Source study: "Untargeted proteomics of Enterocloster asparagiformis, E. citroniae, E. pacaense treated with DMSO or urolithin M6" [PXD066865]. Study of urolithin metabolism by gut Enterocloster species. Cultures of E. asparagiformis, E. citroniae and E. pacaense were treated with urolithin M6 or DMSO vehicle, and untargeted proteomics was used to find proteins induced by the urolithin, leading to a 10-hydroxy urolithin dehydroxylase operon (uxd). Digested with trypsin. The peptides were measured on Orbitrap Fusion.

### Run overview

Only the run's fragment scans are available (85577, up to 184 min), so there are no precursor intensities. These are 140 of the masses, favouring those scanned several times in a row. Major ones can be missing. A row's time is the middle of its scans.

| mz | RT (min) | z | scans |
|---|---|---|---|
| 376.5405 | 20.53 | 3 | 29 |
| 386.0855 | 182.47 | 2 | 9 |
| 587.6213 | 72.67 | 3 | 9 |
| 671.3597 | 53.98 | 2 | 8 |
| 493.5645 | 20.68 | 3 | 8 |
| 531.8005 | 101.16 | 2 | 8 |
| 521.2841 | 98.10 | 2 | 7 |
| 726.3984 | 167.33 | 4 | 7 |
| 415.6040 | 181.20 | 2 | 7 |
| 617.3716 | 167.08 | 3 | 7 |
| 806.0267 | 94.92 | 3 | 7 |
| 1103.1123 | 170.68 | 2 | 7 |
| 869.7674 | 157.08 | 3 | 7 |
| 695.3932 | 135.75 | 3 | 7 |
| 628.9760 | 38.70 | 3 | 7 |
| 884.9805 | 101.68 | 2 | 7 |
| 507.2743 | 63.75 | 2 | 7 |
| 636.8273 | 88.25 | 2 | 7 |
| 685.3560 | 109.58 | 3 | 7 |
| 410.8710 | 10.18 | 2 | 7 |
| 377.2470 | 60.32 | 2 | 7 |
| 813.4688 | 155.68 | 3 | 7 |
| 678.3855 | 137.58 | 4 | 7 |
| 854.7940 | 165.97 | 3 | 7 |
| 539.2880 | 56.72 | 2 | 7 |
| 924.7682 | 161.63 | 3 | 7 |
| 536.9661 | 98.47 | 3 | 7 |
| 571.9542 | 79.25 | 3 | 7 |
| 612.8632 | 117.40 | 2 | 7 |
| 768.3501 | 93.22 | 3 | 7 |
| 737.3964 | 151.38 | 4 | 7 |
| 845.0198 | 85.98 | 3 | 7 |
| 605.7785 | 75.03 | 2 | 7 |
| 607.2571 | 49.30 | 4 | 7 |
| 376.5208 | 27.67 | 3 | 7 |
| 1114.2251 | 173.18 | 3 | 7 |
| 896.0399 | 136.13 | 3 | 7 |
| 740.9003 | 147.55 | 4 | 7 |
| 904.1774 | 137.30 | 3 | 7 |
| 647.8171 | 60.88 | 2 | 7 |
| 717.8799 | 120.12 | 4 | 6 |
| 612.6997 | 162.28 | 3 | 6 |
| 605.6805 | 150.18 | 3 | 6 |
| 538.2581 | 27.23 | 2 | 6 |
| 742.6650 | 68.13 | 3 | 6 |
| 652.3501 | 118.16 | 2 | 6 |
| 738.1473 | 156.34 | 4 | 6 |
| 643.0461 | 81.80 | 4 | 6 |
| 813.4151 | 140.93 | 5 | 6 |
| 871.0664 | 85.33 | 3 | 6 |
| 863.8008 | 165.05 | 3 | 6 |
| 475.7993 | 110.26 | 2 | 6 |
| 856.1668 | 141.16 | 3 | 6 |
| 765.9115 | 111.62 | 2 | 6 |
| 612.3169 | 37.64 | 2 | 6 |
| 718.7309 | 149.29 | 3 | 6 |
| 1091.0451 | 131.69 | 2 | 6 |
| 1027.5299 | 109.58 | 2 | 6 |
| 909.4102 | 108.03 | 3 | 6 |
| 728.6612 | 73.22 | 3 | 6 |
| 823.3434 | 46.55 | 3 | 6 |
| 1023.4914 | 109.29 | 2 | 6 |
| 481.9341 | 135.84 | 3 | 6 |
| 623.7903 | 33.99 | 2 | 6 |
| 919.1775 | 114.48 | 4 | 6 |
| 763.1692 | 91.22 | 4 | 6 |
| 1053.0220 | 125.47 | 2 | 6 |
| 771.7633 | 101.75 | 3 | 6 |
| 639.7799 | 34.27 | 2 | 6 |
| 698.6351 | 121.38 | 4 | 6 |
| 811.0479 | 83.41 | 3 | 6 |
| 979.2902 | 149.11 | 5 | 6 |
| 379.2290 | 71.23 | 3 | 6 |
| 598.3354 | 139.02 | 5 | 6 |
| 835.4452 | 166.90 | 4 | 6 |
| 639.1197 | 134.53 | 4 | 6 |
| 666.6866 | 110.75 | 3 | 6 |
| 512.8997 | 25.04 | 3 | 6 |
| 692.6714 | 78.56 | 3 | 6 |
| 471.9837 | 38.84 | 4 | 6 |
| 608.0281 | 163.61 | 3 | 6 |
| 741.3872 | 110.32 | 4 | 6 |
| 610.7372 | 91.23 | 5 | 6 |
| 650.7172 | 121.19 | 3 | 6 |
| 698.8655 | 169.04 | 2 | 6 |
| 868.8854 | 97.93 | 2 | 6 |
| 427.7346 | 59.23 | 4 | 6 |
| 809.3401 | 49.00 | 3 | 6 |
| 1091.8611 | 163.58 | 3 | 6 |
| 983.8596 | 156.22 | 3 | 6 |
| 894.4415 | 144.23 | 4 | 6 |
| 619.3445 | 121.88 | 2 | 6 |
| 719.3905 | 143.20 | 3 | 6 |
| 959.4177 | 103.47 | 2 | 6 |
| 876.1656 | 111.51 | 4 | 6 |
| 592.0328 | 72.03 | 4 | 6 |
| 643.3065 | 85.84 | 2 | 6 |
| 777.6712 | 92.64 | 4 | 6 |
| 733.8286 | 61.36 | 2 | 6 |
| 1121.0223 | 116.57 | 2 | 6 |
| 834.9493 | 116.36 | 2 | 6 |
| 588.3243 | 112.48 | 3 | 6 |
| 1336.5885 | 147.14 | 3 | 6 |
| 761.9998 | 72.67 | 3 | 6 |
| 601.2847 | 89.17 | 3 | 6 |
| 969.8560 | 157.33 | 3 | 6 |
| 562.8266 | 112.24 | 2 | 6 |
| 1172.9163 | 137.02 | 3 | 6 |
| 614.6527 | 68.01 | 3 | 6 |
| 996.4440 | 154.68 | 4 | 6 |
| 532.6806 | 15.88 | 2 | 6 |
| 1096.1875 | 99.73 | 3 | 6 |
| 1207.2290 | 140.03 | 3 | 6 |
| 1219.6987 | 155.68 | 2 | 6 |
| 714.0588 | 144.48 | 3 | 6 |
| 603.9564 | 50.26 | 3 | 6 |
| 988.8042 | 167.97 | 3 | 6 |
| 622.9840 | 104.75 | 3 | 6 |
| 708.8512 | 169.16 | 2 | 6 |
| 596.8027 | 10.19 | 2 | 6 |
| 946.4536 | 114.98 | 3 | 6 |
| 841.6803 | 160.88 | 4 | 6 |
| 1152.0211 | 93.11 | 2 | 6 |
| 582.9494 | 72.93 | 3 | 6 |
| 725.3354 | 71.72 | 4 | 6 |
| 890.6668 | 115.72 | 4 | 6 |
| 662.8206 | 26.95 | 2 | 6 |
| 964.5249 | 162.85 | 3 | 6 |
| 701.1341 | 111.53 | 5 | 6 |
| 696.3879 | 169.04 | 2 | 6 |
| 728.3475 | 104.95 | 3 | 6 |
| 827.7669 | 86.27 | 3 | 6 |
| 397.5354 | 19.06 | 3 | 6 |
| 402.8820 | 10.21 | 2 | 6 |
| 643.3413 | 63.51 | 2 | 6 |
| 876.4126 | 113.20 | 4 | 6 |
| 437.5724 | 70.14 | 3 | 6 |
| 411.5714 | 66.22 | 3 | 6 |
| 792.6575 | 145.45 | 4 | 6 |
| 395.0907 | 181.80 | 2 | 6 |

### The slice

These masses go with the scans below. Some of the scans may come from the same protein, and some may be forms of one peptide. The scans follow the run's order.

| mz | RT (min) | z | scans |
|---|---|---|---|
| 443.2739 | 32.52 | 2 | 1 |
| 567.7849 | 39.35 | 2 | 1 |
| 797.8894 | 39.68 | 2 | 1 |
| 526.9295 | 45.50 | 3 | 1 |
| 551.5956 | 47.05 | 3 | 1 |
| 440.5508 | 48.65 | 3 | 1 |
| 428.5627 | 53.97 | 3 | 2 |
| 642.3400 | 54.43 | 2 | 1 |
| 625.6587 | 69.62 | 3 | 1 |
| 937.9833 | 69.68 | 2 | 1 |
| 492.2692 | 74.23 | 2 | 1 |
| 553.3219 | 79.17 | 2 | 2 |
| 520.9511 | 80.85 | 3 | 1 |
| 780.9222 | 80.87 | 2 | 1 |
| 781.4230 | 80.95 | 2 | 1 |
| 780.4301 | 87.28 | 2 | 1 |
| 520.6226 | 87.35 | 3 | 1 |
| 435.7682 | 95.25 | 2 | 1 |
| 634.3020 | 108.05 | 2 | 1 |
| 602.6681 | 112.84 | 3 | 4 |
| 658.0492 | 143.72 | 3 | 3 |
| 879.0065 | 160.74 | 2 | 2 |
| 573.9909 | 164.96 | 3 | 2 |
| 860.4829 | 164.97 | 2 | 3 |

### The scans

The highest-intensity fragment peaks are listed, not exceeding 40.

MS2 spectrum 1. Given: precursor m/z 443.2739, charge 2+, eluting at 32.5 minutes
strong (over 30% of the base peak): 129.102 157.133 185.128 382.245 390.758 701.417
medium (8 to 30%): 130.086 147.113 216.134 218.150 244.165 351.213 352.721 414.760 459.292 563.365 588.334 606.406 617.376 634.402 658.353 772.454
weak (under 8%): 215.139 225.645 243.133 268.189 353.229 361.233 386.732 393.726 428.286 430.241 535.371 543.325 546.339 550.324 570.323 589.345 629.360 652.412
Assignments: y1 (147.11) | y2 (244.17) | y4 (459.29) | y5 (588.33) | y6 (701.42) | y6^2 (351.21) | y7 (772.45) | y7^2 (386.73) | b2 (185.13) | y1-H2O (129.10) | y1-NH3 (130.09) | y5-H2O (570.32) | a2 (157.13)
Best hit: IALESKPK
Confidence in the match: 0.99
Protein: Serine hydroxymethyltransferase (glyA, C0D7U5, [Clostridium] asparagiforme)

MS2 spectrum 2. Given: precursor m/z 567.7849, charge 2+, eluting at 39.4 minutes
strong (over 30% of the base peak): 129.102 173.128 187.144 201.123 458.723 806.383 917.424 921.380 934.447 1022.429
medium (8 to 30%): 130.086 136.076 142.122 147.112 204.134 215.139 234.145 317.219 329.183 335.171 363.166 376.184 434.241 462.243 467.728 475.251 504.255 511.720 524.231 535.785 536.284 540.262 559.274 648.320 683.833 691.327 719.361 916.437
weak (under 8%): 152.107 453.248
Assignments: y1 (147.11) | y2 (234.15) | y6 (648.32) | y7 (719.36) | y8 (806.38) | y9 (934.45) | y9^2 (467.73) | b2 (201.12) | b3 (329.18) | y1-H2O (129.10) | y1-NH3 (130.09) | y9-H2O (916.44) | y9-NH3 (917.42) | y9-H2O^2 (458.72) | a2 (173.13) | precursor-NH3^2 (559.27)
Best hit: TVQSAGEDISK
Confidence in the match: 0.99
Protein: protein adenylyltransferase (CLOSTASPAR_03713, C0D372, [Clostridium] asparagiforme)

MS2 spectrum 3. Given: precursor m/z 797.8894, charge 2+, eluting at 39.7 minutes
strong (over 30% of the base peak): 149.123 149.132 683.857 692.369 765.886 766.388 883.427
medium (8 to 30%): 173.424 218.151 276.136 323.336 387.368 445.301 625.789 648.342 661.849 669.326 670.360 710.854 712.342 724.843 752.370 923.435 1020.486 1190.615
Assignments: y2 (218.15) | y7 (883.43) | y8 (1020.49) | b2 (276.14) | b6 (712.34) | b8 (923.44) | b6-CH4SO (648.34) | precursor-CH4SO^2 (765.89) | precursor-CH4SO^2 M+1 (766.39)
Best hit: M(ox)KEGIHPNYYQAK
Confidence in the match: 0.99
Protein: Large ribosomal subunit protein bL31 (rpmE, C0CU61, [Clostridium] asparagiforme)

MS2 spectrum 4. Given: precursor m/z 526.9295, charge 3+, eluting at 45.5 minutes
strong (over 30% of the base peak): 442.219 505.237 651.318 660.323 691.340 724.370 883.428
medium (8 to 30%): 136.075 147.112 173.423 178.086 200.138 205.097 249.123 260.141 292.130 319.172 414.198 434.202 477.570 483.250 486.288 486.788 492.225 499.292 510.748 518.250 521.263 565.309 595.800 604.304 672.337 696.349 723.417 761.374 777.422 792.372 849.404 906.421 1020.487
Against scan 3, this peptide measures about 16.00 Da lighter. The peaks in common include that scan's y7 and y8. Shifted by that mass: that scan's b2 to 260.14, b6 to 696.35.
Assignments: y1 (147.11) | y5 (672.34) | y7 (883.43) | y7^2 (442.22) | y8 (1020.49) | y8^2 (510.75) | y10^2 (595.80) | y11^2 (660.32) | y12^2 (724.37) | y12^3 (483.25) | b2 (260.14) | b6 (696.35) | y2-H2O (200.14) | y11-H2O^2 (651.32) | YQ internal (292.13) | imm. Y (136.08)
Best hit: MKEGIHPNYYQAK
Confidence in the match: 0.99
Protein: Large ribosomal subunit protein bL31 (rpmE, C0CU61, [Clostridium] asparagiforme)
Apparently also in the isolation window: FGGTSVADSGR, 2+, precursor 527.25. Ions: b2 (205.10) | y3 (319.17) | y4 (434.20) | y5 (505.24) | y6 (604.30) | y7 (691.34) | y9 (849.40) | y10 (906.42)

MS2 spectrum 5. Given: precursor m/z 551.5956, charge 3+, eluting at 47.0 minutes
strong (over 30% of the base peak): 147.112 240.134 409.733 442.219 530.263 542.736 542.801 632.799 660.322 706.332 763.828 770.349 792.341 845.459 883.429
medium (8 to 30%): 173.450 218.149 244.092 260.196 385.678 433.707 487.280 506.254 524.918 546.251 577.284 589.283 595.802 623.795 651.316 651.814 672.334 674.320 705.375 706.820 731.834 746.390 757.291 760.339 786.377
Compared with scan 3, this peptide measures about 58.00 Da heavier. Shared peaks include scan 3's y2 and y7. Moved by the same mass: that scan's b6 to 770.35.
Assignments: y1 (147.11) | y2 (218.15) | y5 (672.33) | y6 (786.38) | y7 (883.43) | y7^2 (442.22) | y10^2 (595.80) | y11^2 (660.32) | b6 (770.35) | b6^2 (385.68) | y7-NH3^2 (433.71) | y11-H2O^2 (651.32) | y11-NH3^2 (651.81) | precursor-CH4SO^3 (530.26)
Best hit: M(ox)K(cm)EGIHPNYYQAK
Confidence in the match: 0.75
Competing matches: other, 0.25
Protein: Large ribosomal subunit protein bL31 (rpmE, C0CU61, [Clostridium] asparagiforme), if the peptide is right

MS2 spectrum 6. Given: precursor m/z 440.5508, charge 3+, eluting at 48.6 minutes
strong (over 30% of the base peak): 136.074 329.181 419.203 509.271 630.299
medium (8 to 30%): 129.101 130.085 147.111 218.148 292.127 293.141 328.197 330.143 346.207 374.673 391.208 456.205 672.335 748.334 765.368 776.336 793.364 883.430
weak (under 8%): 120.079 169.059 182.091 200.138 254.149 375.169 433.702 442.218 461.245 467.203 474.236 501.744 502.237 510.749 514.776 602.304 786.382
Against scan 4, this peptide measures about 259.14 Da lighter. The peaks in common include scan 4's y1, y5, y7, y7^2 and y8^2.
Assignments: y1 (147.11) | y2 (218.15) | y3 (346.21) | y4 (509.27) | y5 (672.34) | y6 (786.38) | y7 (883.43) | y7^2 (442.22) | y8^2 (510.75) | y1-H2O (129.10) | y1-NH3 (130.09) | y2-H2O (200.14) | y3-H2O (328.20) | y3-NH3 (329.18) | y7-NH3^2 (433.70) | y8-NH3^2 (502.24) | b2-H2O (169.06) | b4-H2O (419.20) | b6-H2O (630.30) | b7-H2O (793.36) | YQ internal (292.13) | imm. Y (136.07)
Best hit: EGIHPNYYQAK
Confidence in the match: 0.99
Protein: Large ribosomal subunit protein bL31 (rpmE, C0CU61, [Clostridium] asparagiforme)

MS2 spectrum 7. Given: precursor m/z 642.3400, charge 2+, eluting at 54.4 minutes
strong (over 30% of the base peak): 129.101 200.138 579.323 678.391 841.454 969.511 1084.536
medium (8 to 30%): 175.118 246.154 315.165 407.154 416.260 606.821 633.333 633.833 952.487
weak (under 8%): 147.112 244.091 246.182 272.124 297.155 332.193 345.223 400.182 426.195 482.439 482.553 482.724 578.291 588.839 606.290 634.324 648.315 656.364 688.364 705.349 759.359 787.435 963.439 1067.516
Assignments: y1 (175.12) | y2 (246.15) | y3 (345.22) | y4 (416.26) | y5 (579.32) | y6 (678.39) | y7 (841.45) | y8 (969.51) | y9 (1084.54) | y10^2 (606.82) | b2 (200.14) | b3 (315.17) | b5 (606.29) | b6 (705.35) | y8-NH3 (952.49) | y9-NH3 (1067.52) | b3-H2O (297.16) | b4-NH3 (426.20) | a5 (578.29) | precursor-H2O^2 (633.33) | DQ internal (244.09) | DQY internal (407.15) | precursor-H2O^2 M+1 (633.83)
Best hit: AKDQYVYAVAR
Confidence in the match: 0.99
Protein: Putative flagellar protein FliS (CLOSTASPAR_06221, C0DAB8, [Clostridium] asparagiforme)

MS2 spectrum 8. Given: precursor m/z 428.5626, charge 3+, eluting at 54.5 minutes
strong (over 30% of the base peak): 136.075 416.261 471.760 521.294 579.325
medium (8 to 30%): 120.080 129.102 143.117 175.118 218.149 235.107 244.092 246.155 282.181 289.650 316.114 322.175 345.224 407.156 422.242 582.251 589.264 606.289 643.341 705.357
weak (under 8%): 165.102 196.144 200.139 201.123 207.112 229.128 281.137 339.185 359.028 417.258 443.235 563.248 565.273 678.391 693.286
Same neutral mass as scan 7, in a different charge state and at about the same time. The peaks in common include that scan's b5, b6, y1, y2, y3, y4, y5 and y6.
Assignments: y1 (175.12) | y2 (246.16) | y3 (345.22) | y4 (416.26) | y5 (579.33) | y6 (678.39) | b2 (200.14) | b5 (606.29) | b6 (705.36) | y2-NH3 (229.13) | b5-NH3 (589.26) | YA-CO internal (207.11) | YA internal (235.11) | DQ internal (244.09) | DQY internal (407.16) | imm. Y (136.08)
Best hit: AKDQYVYAVAR
Confidence in the match: 0.65
Competing matches: ADKQYVYAVAR, 0.30
More than one sequence is compatible with the scan.
Protein: Putative flagellar protein FliS (CLOSTASPAR_06221, C0DAB8, [Clostridium] asparagiforme), if the peptide is right

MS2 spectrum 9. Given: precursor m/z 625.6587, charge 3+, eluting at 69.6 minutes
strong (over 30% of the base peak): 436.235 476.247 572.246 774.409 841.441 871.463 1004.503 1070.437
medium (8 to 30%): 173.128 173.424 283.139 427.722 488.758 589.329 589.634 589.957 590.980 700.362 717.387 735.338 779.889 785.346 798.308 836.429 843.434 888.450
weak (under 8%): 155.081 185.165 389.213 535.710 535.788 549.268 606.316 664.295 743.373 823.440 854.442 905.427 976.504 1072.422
Assignments: y4 (389.21) | y5 (476.25) | y6 (589.33) | y7 (717.39) | y8 (774.41) | y9 (871.46) | y9^2 (436.24) | y18^2 (888.45) | b9 (841.44) | b10 (1004.50) | b14^2 (700.36) | y9-NH3 (854.44) | y9-NH3^2 (427.72) | a10 (976.50) | PG internal (155.08) | PGQ internal (283.14)
Best hit: VGLADKADAYPGQLSGGQK
Confidence in the match: 0.90
Protein: ATP-binding cassette domain-containing protein (ABID13_005173, A0A3E2VGM8, Enterocloster citroniae)

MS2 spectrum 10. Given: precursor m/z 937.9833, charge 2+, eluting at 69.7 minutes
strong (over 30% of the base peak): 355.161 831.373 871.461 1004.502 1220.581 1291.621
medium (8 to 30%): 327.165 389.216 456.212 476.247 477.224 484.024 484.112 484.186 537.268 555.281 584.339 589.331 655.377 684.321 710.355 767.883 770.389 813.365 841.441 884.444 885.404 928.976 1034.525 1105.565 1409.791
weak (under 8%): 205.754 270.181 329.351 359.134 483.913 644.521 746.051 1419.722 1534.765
The same neutral mass as scan 9, in a different charge state and at about the same time. Shared peaks include that scan's b9, b10, y4, y5, y6 and y9.
Assignments: y4 (389.22) | y5 (476.25) | y6 (589.33) | y9 (871.46) | y10 (1034.53) | y11 (1105.57) | y12 (1220.58) | y13 (1291.62) | y14 (1419.72) | y14^2 (710.36) | y15 (1534.77) | y15^2 (767.88) | b3 (270.18) | b6 (584.34) | b7 (655.38) | b8 (770.39) | b9 (841.44) | b10 (1004.50) | precursor-H2O^2 (928.98)
Best hit: VGLADKADAYPGQLSGGQK
Confidence in the match: 0.99
Protein: ATP-binding cassette domain-containing protein (ABID13_005173, A0A3E2VGM8, Enterocloster citroniae)

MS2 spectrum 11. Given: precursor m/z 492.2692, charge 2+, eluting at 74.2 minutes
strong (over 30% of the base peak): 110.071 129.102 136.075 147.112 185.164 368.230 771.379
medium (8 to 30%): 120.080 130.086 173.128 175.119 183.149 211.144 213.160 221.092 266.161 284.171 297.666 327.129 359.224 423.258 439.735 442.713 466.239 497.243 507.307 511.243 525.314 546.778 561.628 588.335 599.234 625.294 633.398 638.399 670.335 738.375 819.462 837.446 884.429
Assignments: y1 (175.12) | y4 (466.24) | y6 (670.34) | y7 (771.38) | b2 (213.16) | a2 (185.16) | imm. F (120.08) | imm. Y (136.08)
Best hit: VITGFYAGR
Confidence in the match: 0.75
Competing matches: other, 0.25
Protein: 23S rRNA (Uracil-5-)-methyltransferase RumA (rumA, C0CT87, [Clostridium] asparagiforme), if the peptide is right

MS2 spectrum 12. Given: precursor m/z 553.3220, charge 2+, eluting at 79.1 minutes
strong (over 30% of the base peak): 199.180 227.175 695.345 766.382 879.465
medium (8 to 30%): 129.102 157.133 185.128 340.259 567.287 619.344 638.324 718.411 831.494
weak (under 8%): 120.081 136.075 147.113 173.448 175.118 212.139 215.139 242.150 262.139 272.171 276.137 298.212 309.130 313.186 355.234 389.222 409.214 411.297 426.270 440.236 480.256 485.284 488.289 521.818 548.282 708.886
Assignments: y1 (175.12) | y3 (409.21) | y4 (480.26) | y5 (567.29) | y6 (638.32) | y7 (695.35) | y8 (766.38) | y9 (879.47) | y9^2 (440.24) | b2 (227.18) | b3 (340.26) | b4 (411.30) | a2 (199.18) | IA-CO internal (157.13) | IA internal (185.13) | IAG internal (242.15) | IIA internal (298.21) | IAGA internal (313.19) | IIAG internal (355.23) | imm. Y (136.08)
Best hit: LIIAGASAYAR
Confidence in the match: 0.99
Protein: Serine hydroxymethyltransferase (glyA, C0D7U5, [Clostridium] asparagiforme)

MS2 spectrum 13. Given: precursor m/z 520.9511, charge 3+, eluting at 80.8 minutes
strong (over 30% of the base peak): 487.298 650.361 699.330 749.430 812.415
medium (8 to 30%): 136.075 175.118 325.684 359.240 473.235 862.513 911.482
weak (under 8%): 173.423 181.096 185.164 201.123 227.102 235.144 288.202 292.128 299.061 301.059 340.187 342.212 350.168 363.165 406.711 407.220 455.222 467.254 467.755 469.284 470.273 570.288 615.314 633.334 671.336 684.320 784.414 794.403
Assignments: y1 (175.12) | y2 (288.20) | y3 (359.24) | y4 (487.30) | y5 (650.36) | y5^2 (325.68) | y6 (749.43) | y7 (862.51) | b5 (473.24) | b6 (570.29) | b7 (699.33) | b7^2 (350.17) | b8 (812.42) | b8^2 (406.71) | b9 (911.48) | y3-NH3 (342.21) | y4-H2O (469.28) | y4-NH3 (470.27) | y5-NH3 (633.33) | b5-H2O (455.22) | b8-H2O (794.40) | a7 (671.34) | a8 (784.41) | PE internal (227.10) | YQ internal (292.13) | PEL internal (340.19) | YQA internal (363.17) | imm. Y (136.08)
Best hit: KAGTDPELVYQAIR
Confidence in the match: 0.99
Protein: 2-hydroxy-3-oxopropionate reductase (ABID13_001308, A0A3E2VHA4, Enterocloster citroniae)

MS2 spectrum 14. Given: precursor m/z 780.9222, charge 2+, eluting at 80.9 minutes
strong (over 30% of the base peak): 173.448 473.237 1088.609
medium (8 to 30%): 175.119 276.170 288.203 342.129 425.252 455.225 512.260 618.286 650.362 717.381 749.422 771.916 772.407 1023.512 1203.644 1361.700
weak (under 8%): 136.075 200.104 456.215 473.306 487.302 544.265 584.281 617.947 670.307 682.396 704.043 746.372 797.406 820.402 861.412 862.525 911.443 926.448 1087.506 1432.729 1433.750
Same neutral mass as scan 13, at another charge and at about the same time. The peaks in common include that scan's b5, y1, y2, y4, y5, y6 and y7.
Assignments: y1 (175.12) | y2 (288.20) | y4 (487.30) | y5 (650.36) | y6 (749.42) | y7 (862.53) | y9 (1088.61) | y10 (1203.64) | y12 (1361.70) | y13 (1432.73) | b5 (473.24) | b5-H2O (455.23) | b5-NH3 (456.22) | precursor-H2O^2 (771.92) | precursor-NH3^2 (772.41) | QA internal (200.10) | DPE internal (342.13) | imm. Y (136.08)
Best hit: KAGTDPELVYQAIR
Confidence in the match: 0.99
Protein: 2-hydroxy-3-oxopropionate reductase (ABID13_001308, A0A3E2VHA4, Enterocloster citroniae)

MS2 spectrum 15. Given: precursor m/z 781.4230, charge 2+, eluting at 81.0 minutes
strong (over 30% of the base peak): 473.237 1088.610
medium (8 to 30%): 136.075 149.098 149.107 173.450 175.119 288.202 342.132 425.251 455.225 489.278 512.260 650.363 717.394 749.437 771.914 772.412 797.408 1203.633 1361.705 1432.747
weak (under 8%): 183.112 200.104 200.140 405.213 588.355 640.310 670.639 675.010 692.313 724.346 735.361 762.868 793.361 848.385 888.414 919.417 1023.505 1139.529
Assignments: y1 (175.12) | y2 (288.20) | y5 (650.36) | y6 (749.44) | y9 (1088.61) | y10 (1203.63) | y12 (1361.71) | y13 (1432.75) | b2 (200.14) | b5 (473.24) | b2-NH3 (183.11) | b5-H2O (455.23) | precursor-H2O^2 (771.91) | precursor-NH3^2 (772.41) | QA internal (200.10) | DPE internal (342.13) | imm. Y (136.08)
Best hit: KAGTDPELVYQAIR picked at isotope +1
Confidence in the match: 0.99
Protein: 2-hydroxy-3-oxopropionate reductase (ABID13_001308, A0A3E2VHA4, Enterocloster citroniae)

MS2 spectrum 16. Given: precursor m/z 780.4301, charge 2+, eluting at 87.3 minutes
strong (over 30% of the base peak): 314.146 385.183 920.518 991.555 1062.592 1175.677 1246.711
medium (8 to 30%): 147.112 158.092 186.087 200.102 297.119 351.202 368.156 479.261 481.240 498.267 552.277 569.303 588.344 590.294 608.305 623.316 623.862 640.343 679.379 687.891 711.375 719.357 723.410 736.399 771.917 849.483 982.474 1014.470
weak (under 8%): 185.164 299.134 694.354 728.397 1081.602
Assignments: y1 (147.11) | y3 (351.20) | y4 (479.26) | y5 (608.31) | y6 (736.40) | y7 (849.48) | y8 (920.52) | y9 (991.56) | y10 (1062.59) | y11 (1175.68) | y11^2 (588.34) | y12 (1246.71) | y12^2 (623.86) | y13^2 (687.89) | y14^2 (723.41) | b2 (186.09) | b3 (314.15) | b4 (385.18) | b5 (498.27) | b6 (569.30) | b7 (640.34) | b8 (711.38) | b11 (1081.60) | y5-H2O (590.29) | y13-NH3^2 (679.38) | b3-NH3 (297.12) | b4-NH3 (368.16) | b5-NH3 (481.24) | b6-NH3 (552.28) | b7-NH3 (623.32) | b8-NH3 (694.35) | a2 (158.09) | precursor-NH3^2 (771.92) | AQ internal (200.10)
Best hit: NAQALAAALKEQGFK
Confidence in the match: 0.99
Protein: Serine hydroxymethyltransferase (glyA, C0D7U5, [Clostridium] asparagiforme)

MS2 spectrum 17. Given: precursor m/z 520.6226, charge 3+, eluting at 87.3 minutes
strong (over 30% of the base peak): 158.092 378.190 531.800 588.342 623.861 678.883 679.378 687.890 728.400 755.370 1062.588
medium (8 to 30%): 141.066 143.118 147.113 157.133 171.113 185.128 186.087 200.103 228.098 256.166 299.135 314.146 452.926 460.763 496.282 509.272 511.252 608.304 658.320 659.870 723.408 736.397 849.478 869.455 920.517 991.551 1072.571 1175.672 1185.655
The same neutral mass as scan 16, at another charge and at about the same time. The peaks in common include that scan's y8, y9, y10, y11, y11^2, y12^2, y13^2 and y14^2.
Assignments: y1 (147.11) | y5 (608.30) | y6 (736.40) | y7 (849.48) | y8 (920.52) | y8^2 (460.76) | y9 (991.55) | y9^2 (496.28) | y10 (1062.59) | y10^2 (531.80) | y11 (1175.67) | y11^2 (588.34) | y12^2 (623.86) | y13^2 (687.89) | y14^2 (723.41) | b2 (186.09) | b3 (314.15) | y13-H2O^2 (678.88) | y13-NH3^2 (679.38) | a2 (158.09) | AL-CO internal (157.13) | AL internal (185.13) | AQ internal (200.10) | ALA internal (256.17)
Best hit: NAQALAAALKEQGFK
Confidence in the match: 0.99
Protein: Serine hydroxymethyltransferase (glyA, C0D7U5, [Clostridium] asparagiforme)

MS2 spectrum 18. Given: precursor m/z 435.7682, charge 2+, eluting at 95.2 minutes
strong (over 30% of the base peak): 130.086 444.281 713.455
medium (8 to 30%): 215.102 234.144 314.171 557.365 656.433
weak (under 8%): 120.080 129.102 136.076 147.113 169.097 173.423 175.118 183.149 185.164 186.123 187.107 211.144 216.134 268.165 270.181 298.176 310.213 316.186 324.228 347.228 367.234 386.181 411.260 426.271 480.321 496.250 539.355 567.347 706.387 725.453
Assignments: y1 (147.11) | y4 (444.28) | y5 (557.37) | b3 (314.17) | y1-H2O (129.10) | y1-NH3 (130.09) | y4-H2O (426.27) | y5-H2O (539.36) | y5-H2O^2 (270.18) | PL-CO internal (183.15) | PL internal (211.14) | LSP internal (298.18) | LSPL internal (411.26)
Best hit: LEALSPLK
Confidence in the match: 0.30
Competing matches: other, 0.70
Protein: Exodeoxyribonuclease 7 large subunit (xseA, A0AA41FFB4, Enterocloster citroniae), if the peptide is right

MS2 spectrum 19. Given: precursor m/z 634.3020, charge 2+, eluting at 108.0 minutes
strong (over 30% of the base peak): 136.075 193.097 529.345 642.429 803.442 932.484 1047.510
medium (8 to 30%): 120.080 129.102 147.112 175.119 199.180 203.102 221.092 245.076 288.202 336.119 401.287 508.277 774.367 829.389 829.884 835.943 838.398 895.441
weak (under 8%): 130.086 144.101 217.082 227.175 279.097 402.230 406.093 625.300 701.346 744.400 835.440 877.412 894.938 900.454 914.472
Assignments: y1 (175.12) | y2 (288.20) | y3 (401.29) | y4 (529.35) | y5 (642.43) | y6 (803.44) | y6^2 (402.23) | y7 (932.48) | y8 (1047.51) | b2 (221.09) | b3 (336.12) | y7-H2O (914.47) | a2 (193.10) | precursor-H2O^2 (625.30) | LL-CO internal (199.18) | DE-CO internal (217.08) | LL internal (227.18) | DE internal (245.08) | YD internal (279.10) | DEC[+58.0055] internal (406.09) | imm. Y (136.08)
Best hit: GYDEC[+58.0055]LQLLR
Confidence in the match: 0.90
Protein: Putative flagellar protein FliS (CLOSTASPAR_06221, C0DAB8, [Clostridium] asparagiforme)

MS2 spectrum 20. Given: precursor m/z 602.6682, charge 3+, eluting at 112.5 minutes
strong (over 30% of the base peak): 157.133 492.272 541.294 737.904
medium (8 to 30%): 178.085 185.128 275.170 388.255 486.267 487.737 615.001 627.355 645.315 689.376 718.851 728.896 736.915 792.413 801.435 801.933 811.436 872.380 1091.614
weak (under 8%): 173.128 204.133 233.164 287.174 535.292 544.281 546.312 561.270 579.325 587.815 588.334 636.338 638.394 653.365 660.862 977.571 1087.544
Assignments: y2 (204.13) | y3 (275.17) | y4 (388.26) | y6 (638.39) | y9 (977.57) | y11 (1091.61) | y11^2 (546.31) | y13^2 (660.86) | y14^2 (689.38) | y15^2 (737.90) | y15^3 (492.27) | y16^2 (811.44) | y16^3 (541.29) | b2 (185.13) | b5 (486.27) | b16^2 (801.93) | y15-H2O^2 (728.90) | a2 (157.13)
Best hit: AIFPGTQGGPLEHIIAGK
Confidence in the match: 0.99
Protein: Serine hydroxymethyltransferase (glyA, C0D7U5, [Clostridium] asparagiforme)

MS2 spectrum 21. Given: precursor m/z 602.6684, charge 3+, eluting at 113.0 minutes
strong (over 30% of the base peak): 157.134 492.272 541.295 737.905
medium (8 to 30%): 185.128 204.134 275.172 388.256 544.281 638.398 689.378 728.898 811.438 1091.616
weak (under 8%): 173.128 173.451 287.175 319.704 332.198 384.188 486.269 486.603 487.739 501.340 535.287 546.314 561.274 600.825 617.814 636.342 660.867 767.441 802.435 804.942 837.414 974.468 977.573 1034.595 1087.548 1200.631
Same precursor as scan 20 and at about the same time. The peaks in common include that scan's y11, y11^2, y13^2, y14^2, y15^2, y15^3, y16^2 and y16^3.
Assignments: y2 (204.13) | y3 (275.17) | y4 (388.26) | y5 (501.34) | y6 (638.40) | y6^2 (319.70) | y7 (767.44) | y9 (977.57) | y10 (1034.60) | y11 (1091.62) | y11^2 (546.31) | y13^2 (660.87) | y14^2 (689.38) | y15^2 (737.91) | y15^3 (492.27) | y16^2 (811.44) | y16^3 (541.30) | b2 (185.13) | b3 (332.20) | b5 (486.27) | y15-H2O^2 (728.90) | y16-H2O^2 (802.44) | a2 (157.13) | PGTQ internal (384.19)
Best hit: AIFPGTQGGPLEHIIAGK
Confidence in the match: 0.99
Protein: Serine hydroxymethyltransferase (glyA, C0D7U5, [Clostridium] asparagiforme)

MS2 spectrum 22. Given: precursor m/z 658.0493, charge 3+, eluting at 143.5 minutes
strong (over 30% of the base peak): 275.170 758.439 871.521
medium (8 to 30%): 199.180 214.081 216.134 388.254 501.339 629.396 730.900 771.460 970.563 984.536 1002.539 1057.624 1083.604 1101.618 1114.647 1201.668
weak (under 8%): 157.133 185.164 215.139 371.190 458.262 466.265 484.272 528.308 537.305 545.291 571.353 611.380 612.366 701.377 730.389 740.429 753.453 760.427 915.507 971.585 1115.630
Assignments: y3 (275.17) | y4 (388.25) | y5 (501.34) | y6 (629.40) | y7 (758.44) | y8 (871.52) | y10 (1057.62) | y11 (1114.65) | y12 (1201.67) | b2 (216.13) | b4 (458.26) | b5 (545.29) | b7 (771.46) | b9 (915.51) | b10 (1002.54) | b11 (1101.62) | y6-NH3 (612.37) | y7-H2O (740.43) | b7-H2O (753.45) | b10-H2O (984.54) | b11-H2O (1083.60) | IEQ internal (371.19) | IEQL internal (484.27)
Best hit: SKELSLLSGSVIEQLLGAK
Confidence in the match: 0.99
Protein: Putative flagellar protein FliS (CLOSTASPAR_06221, C0DAB8, [Clostridium] asparagiforme)

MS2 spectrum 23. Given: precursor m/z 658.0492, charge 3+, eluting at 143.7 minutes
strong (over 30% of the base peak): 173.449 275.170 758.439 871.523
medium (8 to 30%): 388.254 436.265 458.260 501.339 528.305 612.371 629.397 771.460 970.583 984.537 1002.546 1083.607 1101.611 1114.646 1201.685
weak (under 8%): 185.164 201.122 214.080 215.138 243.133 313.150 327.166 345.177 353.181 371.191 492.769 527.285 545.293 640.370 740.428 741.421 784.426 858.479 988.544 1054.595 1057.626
The same precursor as scan 22 and at about the same time. The peaks in common include that scan's y4, y5, y6, y7, y8, y10, y11 and y12.
Assignments: y3 (275.17) | y4 (388.25) | y5 (501.34) | y6 (629.40) | y7 (758.44) | y8 (871.52) | y8^2 (436.27) | y9 (970.58) | y10 (1057.63) | y11 (1114.65) | y12 (1201.69) | b3 (345.18) | b4 (458.26) | b5 (545.29) | b7 (771.46) | b10 (1002.55) | b11 (1101.61) | y2-NH3 (201.12) | y6-NH3 (612.37) | y7-H2O (740.43) | b3-H2O (327.17) | b5-H2O (527.29) | b6-H2O (640.37) | b10-H2O (984.54) | b10-H2O^2 (492.77) | b11-H2O (1083.61) | b15-NH3^2 (784.43) | EL-CO internal (215.14) | EL internal (243.13) | IEQ-H2O internal (353.18) | IEQ internal (371.19)
Best hit: SKELSLLSGSVIEQLLGAK
Confidence in the match: 0.99
Protein: Putative flagellar protein FliS (CLOSTASPAR_06221, C0DAB8, [Clostridium] asparagiforme)

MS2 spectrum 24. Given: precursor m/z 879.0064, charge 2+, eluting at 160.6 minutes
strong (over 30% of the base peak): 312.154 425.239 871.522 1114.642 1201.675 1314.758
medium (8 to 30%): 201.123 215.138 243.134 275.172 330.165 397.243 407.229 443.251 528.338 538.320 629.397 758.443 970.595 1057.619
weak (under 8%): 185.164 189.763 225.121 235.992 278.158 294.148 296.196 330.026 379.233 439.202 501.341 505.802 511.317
Against scan 23, this peptide measures about 215.13 Da lighter. Shared peaks include that scan's y5, y6, y7, y8, y9, y10, y11 and y12. Moved by the same mass: that scan's b4 to 243.13 (b2 here), b5 to 330.17 (b3 here).
Assignments: y3 (275.17) | y5 (501.34) | y6 (629.40) | y7 (758.44) | y8 (871.52) | y9 (970.60) | y10 (1057.62) | y11 (1114.64) | y12 (1201.68) | y13 (1314.76) | b2 (243.13) | b3 (330.17) | b4 (443.25) | y2-NH3 (201.12) | b2-H2O (225.12) | b3-H2O (312.15) | b4-H2O (425.24) | b5-H2O (538.32) | a2 (215.14)
Best hit: ELSLLSGSVIEQLLGAK
Confidence in the match: 0.99
Protein: Putative flagellar protein FliS (CLOSTASPAR_06221, C0DAB8, [Clostridium] asparagiforme)

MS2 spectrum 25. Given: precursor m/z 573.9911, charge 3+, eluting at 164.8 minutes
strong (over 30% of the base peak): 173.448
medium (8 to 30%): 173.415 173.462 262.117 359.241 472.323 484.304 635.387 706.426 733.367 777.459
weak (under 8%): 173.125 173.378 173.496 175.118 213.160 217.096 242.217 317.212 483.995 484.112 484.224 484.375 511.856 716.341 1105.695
Assignments: y1 (175.12) | y3 (359.24) | y4 (472.32) | y5 (635.39) | y6 (706.43) | y7 (777.46) | b2 (262.12) | b7 (733.37) | b7-NH3 (716.34)
Best hit: FNPFGLGPLAAYILAR
Confidence in the match: 0.99
Protein: Putative flagellar protein FliS (CLOSTASPAR_06221, C0DAB8, [Clostridium] asparagiforme)

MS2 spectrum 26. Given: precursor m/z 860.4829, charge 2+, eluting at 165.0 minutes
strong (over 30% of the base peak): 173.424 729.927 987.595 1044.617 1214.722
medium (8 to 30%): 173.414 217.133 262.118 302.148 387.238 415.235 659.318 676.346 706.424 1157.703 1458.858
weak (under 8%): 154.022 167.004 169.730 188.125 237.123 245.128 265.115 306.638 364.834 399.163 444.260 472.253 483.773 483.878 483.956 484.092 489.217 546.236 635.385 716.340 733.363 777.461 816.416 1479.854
The same neutral mass as scan 25, at another charge and at about the same time. Recurring here: that scan's b2, b7, y5, y6 and y7.
Assignments: y5 (635.39) | y6 (706.42) | y7 (777.46) | y9 (987.60) | y10 (1044.62) | y11 (1157.70) | y12 (1214.72) | y14^2 (729.93) | b2 (262.12) | b6 (676.35) | b7 (733.36) | b4-NH3 (489.22) | b5-NH3 (546.24) | b6-NH3 (659.32) | b7-NH3 (716.34) | PF-CO internal (217.13) | PF internal (245.13) | PFG internal (302.15) | PFGL internal (415.24) | PFGLG internal (472.25)
Best hit: FNPFGLGPLAAYILAR
Confidence in the match: 0.99
Protein: Putative flagellar protein FliS (CLOSTASPAR_06221, C0DAB8, [Clostridium] asparagiforme)

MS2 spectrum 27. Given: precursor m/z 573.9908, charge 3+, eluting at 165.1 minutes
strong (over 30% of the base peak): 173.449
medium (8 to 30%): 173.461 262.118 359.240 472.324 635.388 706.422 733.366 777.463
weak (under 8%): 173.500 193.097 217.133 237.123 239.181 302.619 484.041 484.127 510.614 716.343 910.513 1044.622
The same neutral mass as scan 26, at another charge and at about the same time. Recurring here: scan 26's b2, b7, y5, y6, y7 and y10.
Assignments: y3 (359.24) | y4 (472.32) | y5 (635.39) | y6 (706.42) | y7 (777.46) | y10 (1044.62) | b2 (262.12) | b7 (733.37) | b7-NH3 (716.34)
Best hit: FNPFGLGPLAAYILAR
Confidence in the match: 0.99
Protein: Putative flagellar protein FliS (CLOSTASPAR_06221, C0DAB8, [Clostridium] asparagiforme)

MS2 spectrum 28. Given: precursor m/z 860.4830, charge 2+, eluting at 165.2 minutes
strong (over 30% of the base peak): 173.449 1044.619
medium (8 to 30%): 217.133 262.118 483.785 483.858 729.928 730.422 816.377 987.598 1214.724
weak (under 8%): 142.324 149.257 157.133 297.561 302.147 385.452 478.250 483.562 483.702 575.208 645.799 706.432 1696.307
The same precursor as scan 26 and at about the same time. Shared peaks include that scan's b2, y9, y10, y12 and y14^2.
Assignments: y9 (987.60) | y10 (1044.62) | y12 (1214.72) | y14^2 (729.93) | b2 (262.12)
Best hit: FNPFGLGPLAAYILAR
Confidence in the match: 0.90
Protein: Putative flagellar protein FliS (CLOSTASPAR_06221, C0DAB8, [Clostridium] asparagiforme)

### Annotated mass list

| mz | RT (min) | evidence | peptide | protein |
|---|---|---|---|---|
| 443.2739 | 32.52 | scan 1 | IALESKPK | glyA |
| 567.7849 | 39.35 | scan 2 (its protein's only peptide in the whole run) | TVQSAGEDISK | protein adenylyltransferase (C0D372) (rests on one peptide) |
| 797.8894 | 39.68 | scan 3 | M(ox)KEGIHPNYYQAK | rpmE |
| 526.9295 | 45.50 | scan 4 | MKEGIHPNYYQAK | rpmE |
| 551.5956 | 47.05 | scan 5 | M(ox)K(cm)EGIHPNYYQAK (uncertain) | rpmE, if the peptide is right |
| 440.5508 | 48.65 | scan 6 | EGIHPNYYQAK | rpmE |
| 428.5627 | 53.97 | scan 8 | AKDQYVYAVAR (uncertain) | Putative flagellar protein FliS (C0DAB8), if the peptide is right |
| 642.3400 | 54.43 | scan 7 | AKDQYVYAVAR | Putative flagellar protein FliS (C0DAB8) |
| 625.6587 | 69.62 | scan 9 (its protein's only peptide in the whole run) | VGLADKADAYPGQLSGGQK | ATP-binding cassette domain-containing protein (A0A3E2VGM8) (rests on one peptide) |
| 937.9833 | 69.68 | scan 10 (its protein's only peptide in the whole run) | VGLADKADAYPGQLSGGQK | ATP-binding cassette domain-containing protein (A0A3E2VGM8) (rests on one peptide) |
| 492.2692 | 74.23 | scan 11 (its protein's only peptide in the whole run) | VITGFYAGR (uncertain) | rumA, if the peptide is right (rests on one peptide) |
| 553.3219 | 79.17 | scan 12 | LIIAGASAYAR | glyA |
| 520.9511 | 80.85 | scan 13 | KAGTDPELVYQAIR | 2-hydroxy-3-oxopropionate reductase (A0A3E2VHA4) |
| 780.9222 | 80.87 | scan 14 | KAGTDPELVYQAIR | 2-hydroxy-3-oxopropionate reductase (A0A3E2VHA4) |
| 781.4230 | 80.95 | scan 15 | KAGTDPELVYQAIR picked at isotope +1 | 2-hydroxy-3-oxopropionate reductase (A0A3E2VHA4) |
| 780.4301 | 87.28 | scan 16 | NAQALAAALKEQGFK | glyA |
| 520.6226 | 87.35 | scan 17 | NAQALAAALKEQGFK | glyA |
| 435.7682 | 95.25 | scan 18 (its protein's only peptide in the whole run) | LEALSPLK (only a guess) | xseA, if the peptide is right (rests on one peptide) |
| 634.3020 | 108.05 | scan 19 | GYDEC[+58.0055]LQLLR | Putative flagellar protein FliS (C0DAB8) |
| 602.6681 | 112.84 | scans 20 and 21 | AIFPGTQGGPLEHIIAGK | glyA |
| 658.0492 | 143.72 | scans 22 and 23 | SKELSLLSGSVIEQLLGAK | Putative flagellar protein FliS (C0DAB8) |
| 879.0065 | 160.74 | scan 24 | ELSLLSGSVIEQLLGAK | Putative flagellar protein FliS (C0DAB8) |
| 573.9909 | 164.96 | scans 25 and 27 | FNPFGLGPLAAYILAR | Putative flagellar protein FliS (C0DAB8) |
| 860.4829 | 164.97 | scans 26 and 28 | FNPFGLGPLAAYILAR | Putative flagellar protein FliS (C0DAB8) |

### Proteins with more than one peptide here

- Scans 1, 12, 16, 17, 20 and 21: 4 peptides of Serine hydroxymethyltransferase (glyA, C0D7U5, [Clostridium] asparagiforme). These scans cover residues 162-180, 255-272 and 294-308 of its 415 residues.
- Scans 3, 4 and 6: 2 peptides of Large ribosomal subunit protein bL31 (rpmE, C0CU61, [Clostridium] asparagiforme). These scans cover residues 24-36 of its 89 residues. Scan 5 may belong here too.
- Scans 7, 19, 22, 23, 24, 25, 26, 27 and 28: 5 peptides of Putative flagellar protein FliS (CLOSTASPAR_06221, C0DAB8, [Clostridium] asparagiforme). These scans cover residues 2-12, 15-43 and 275-290 of its 322 residues. Scan 8 may belong here too.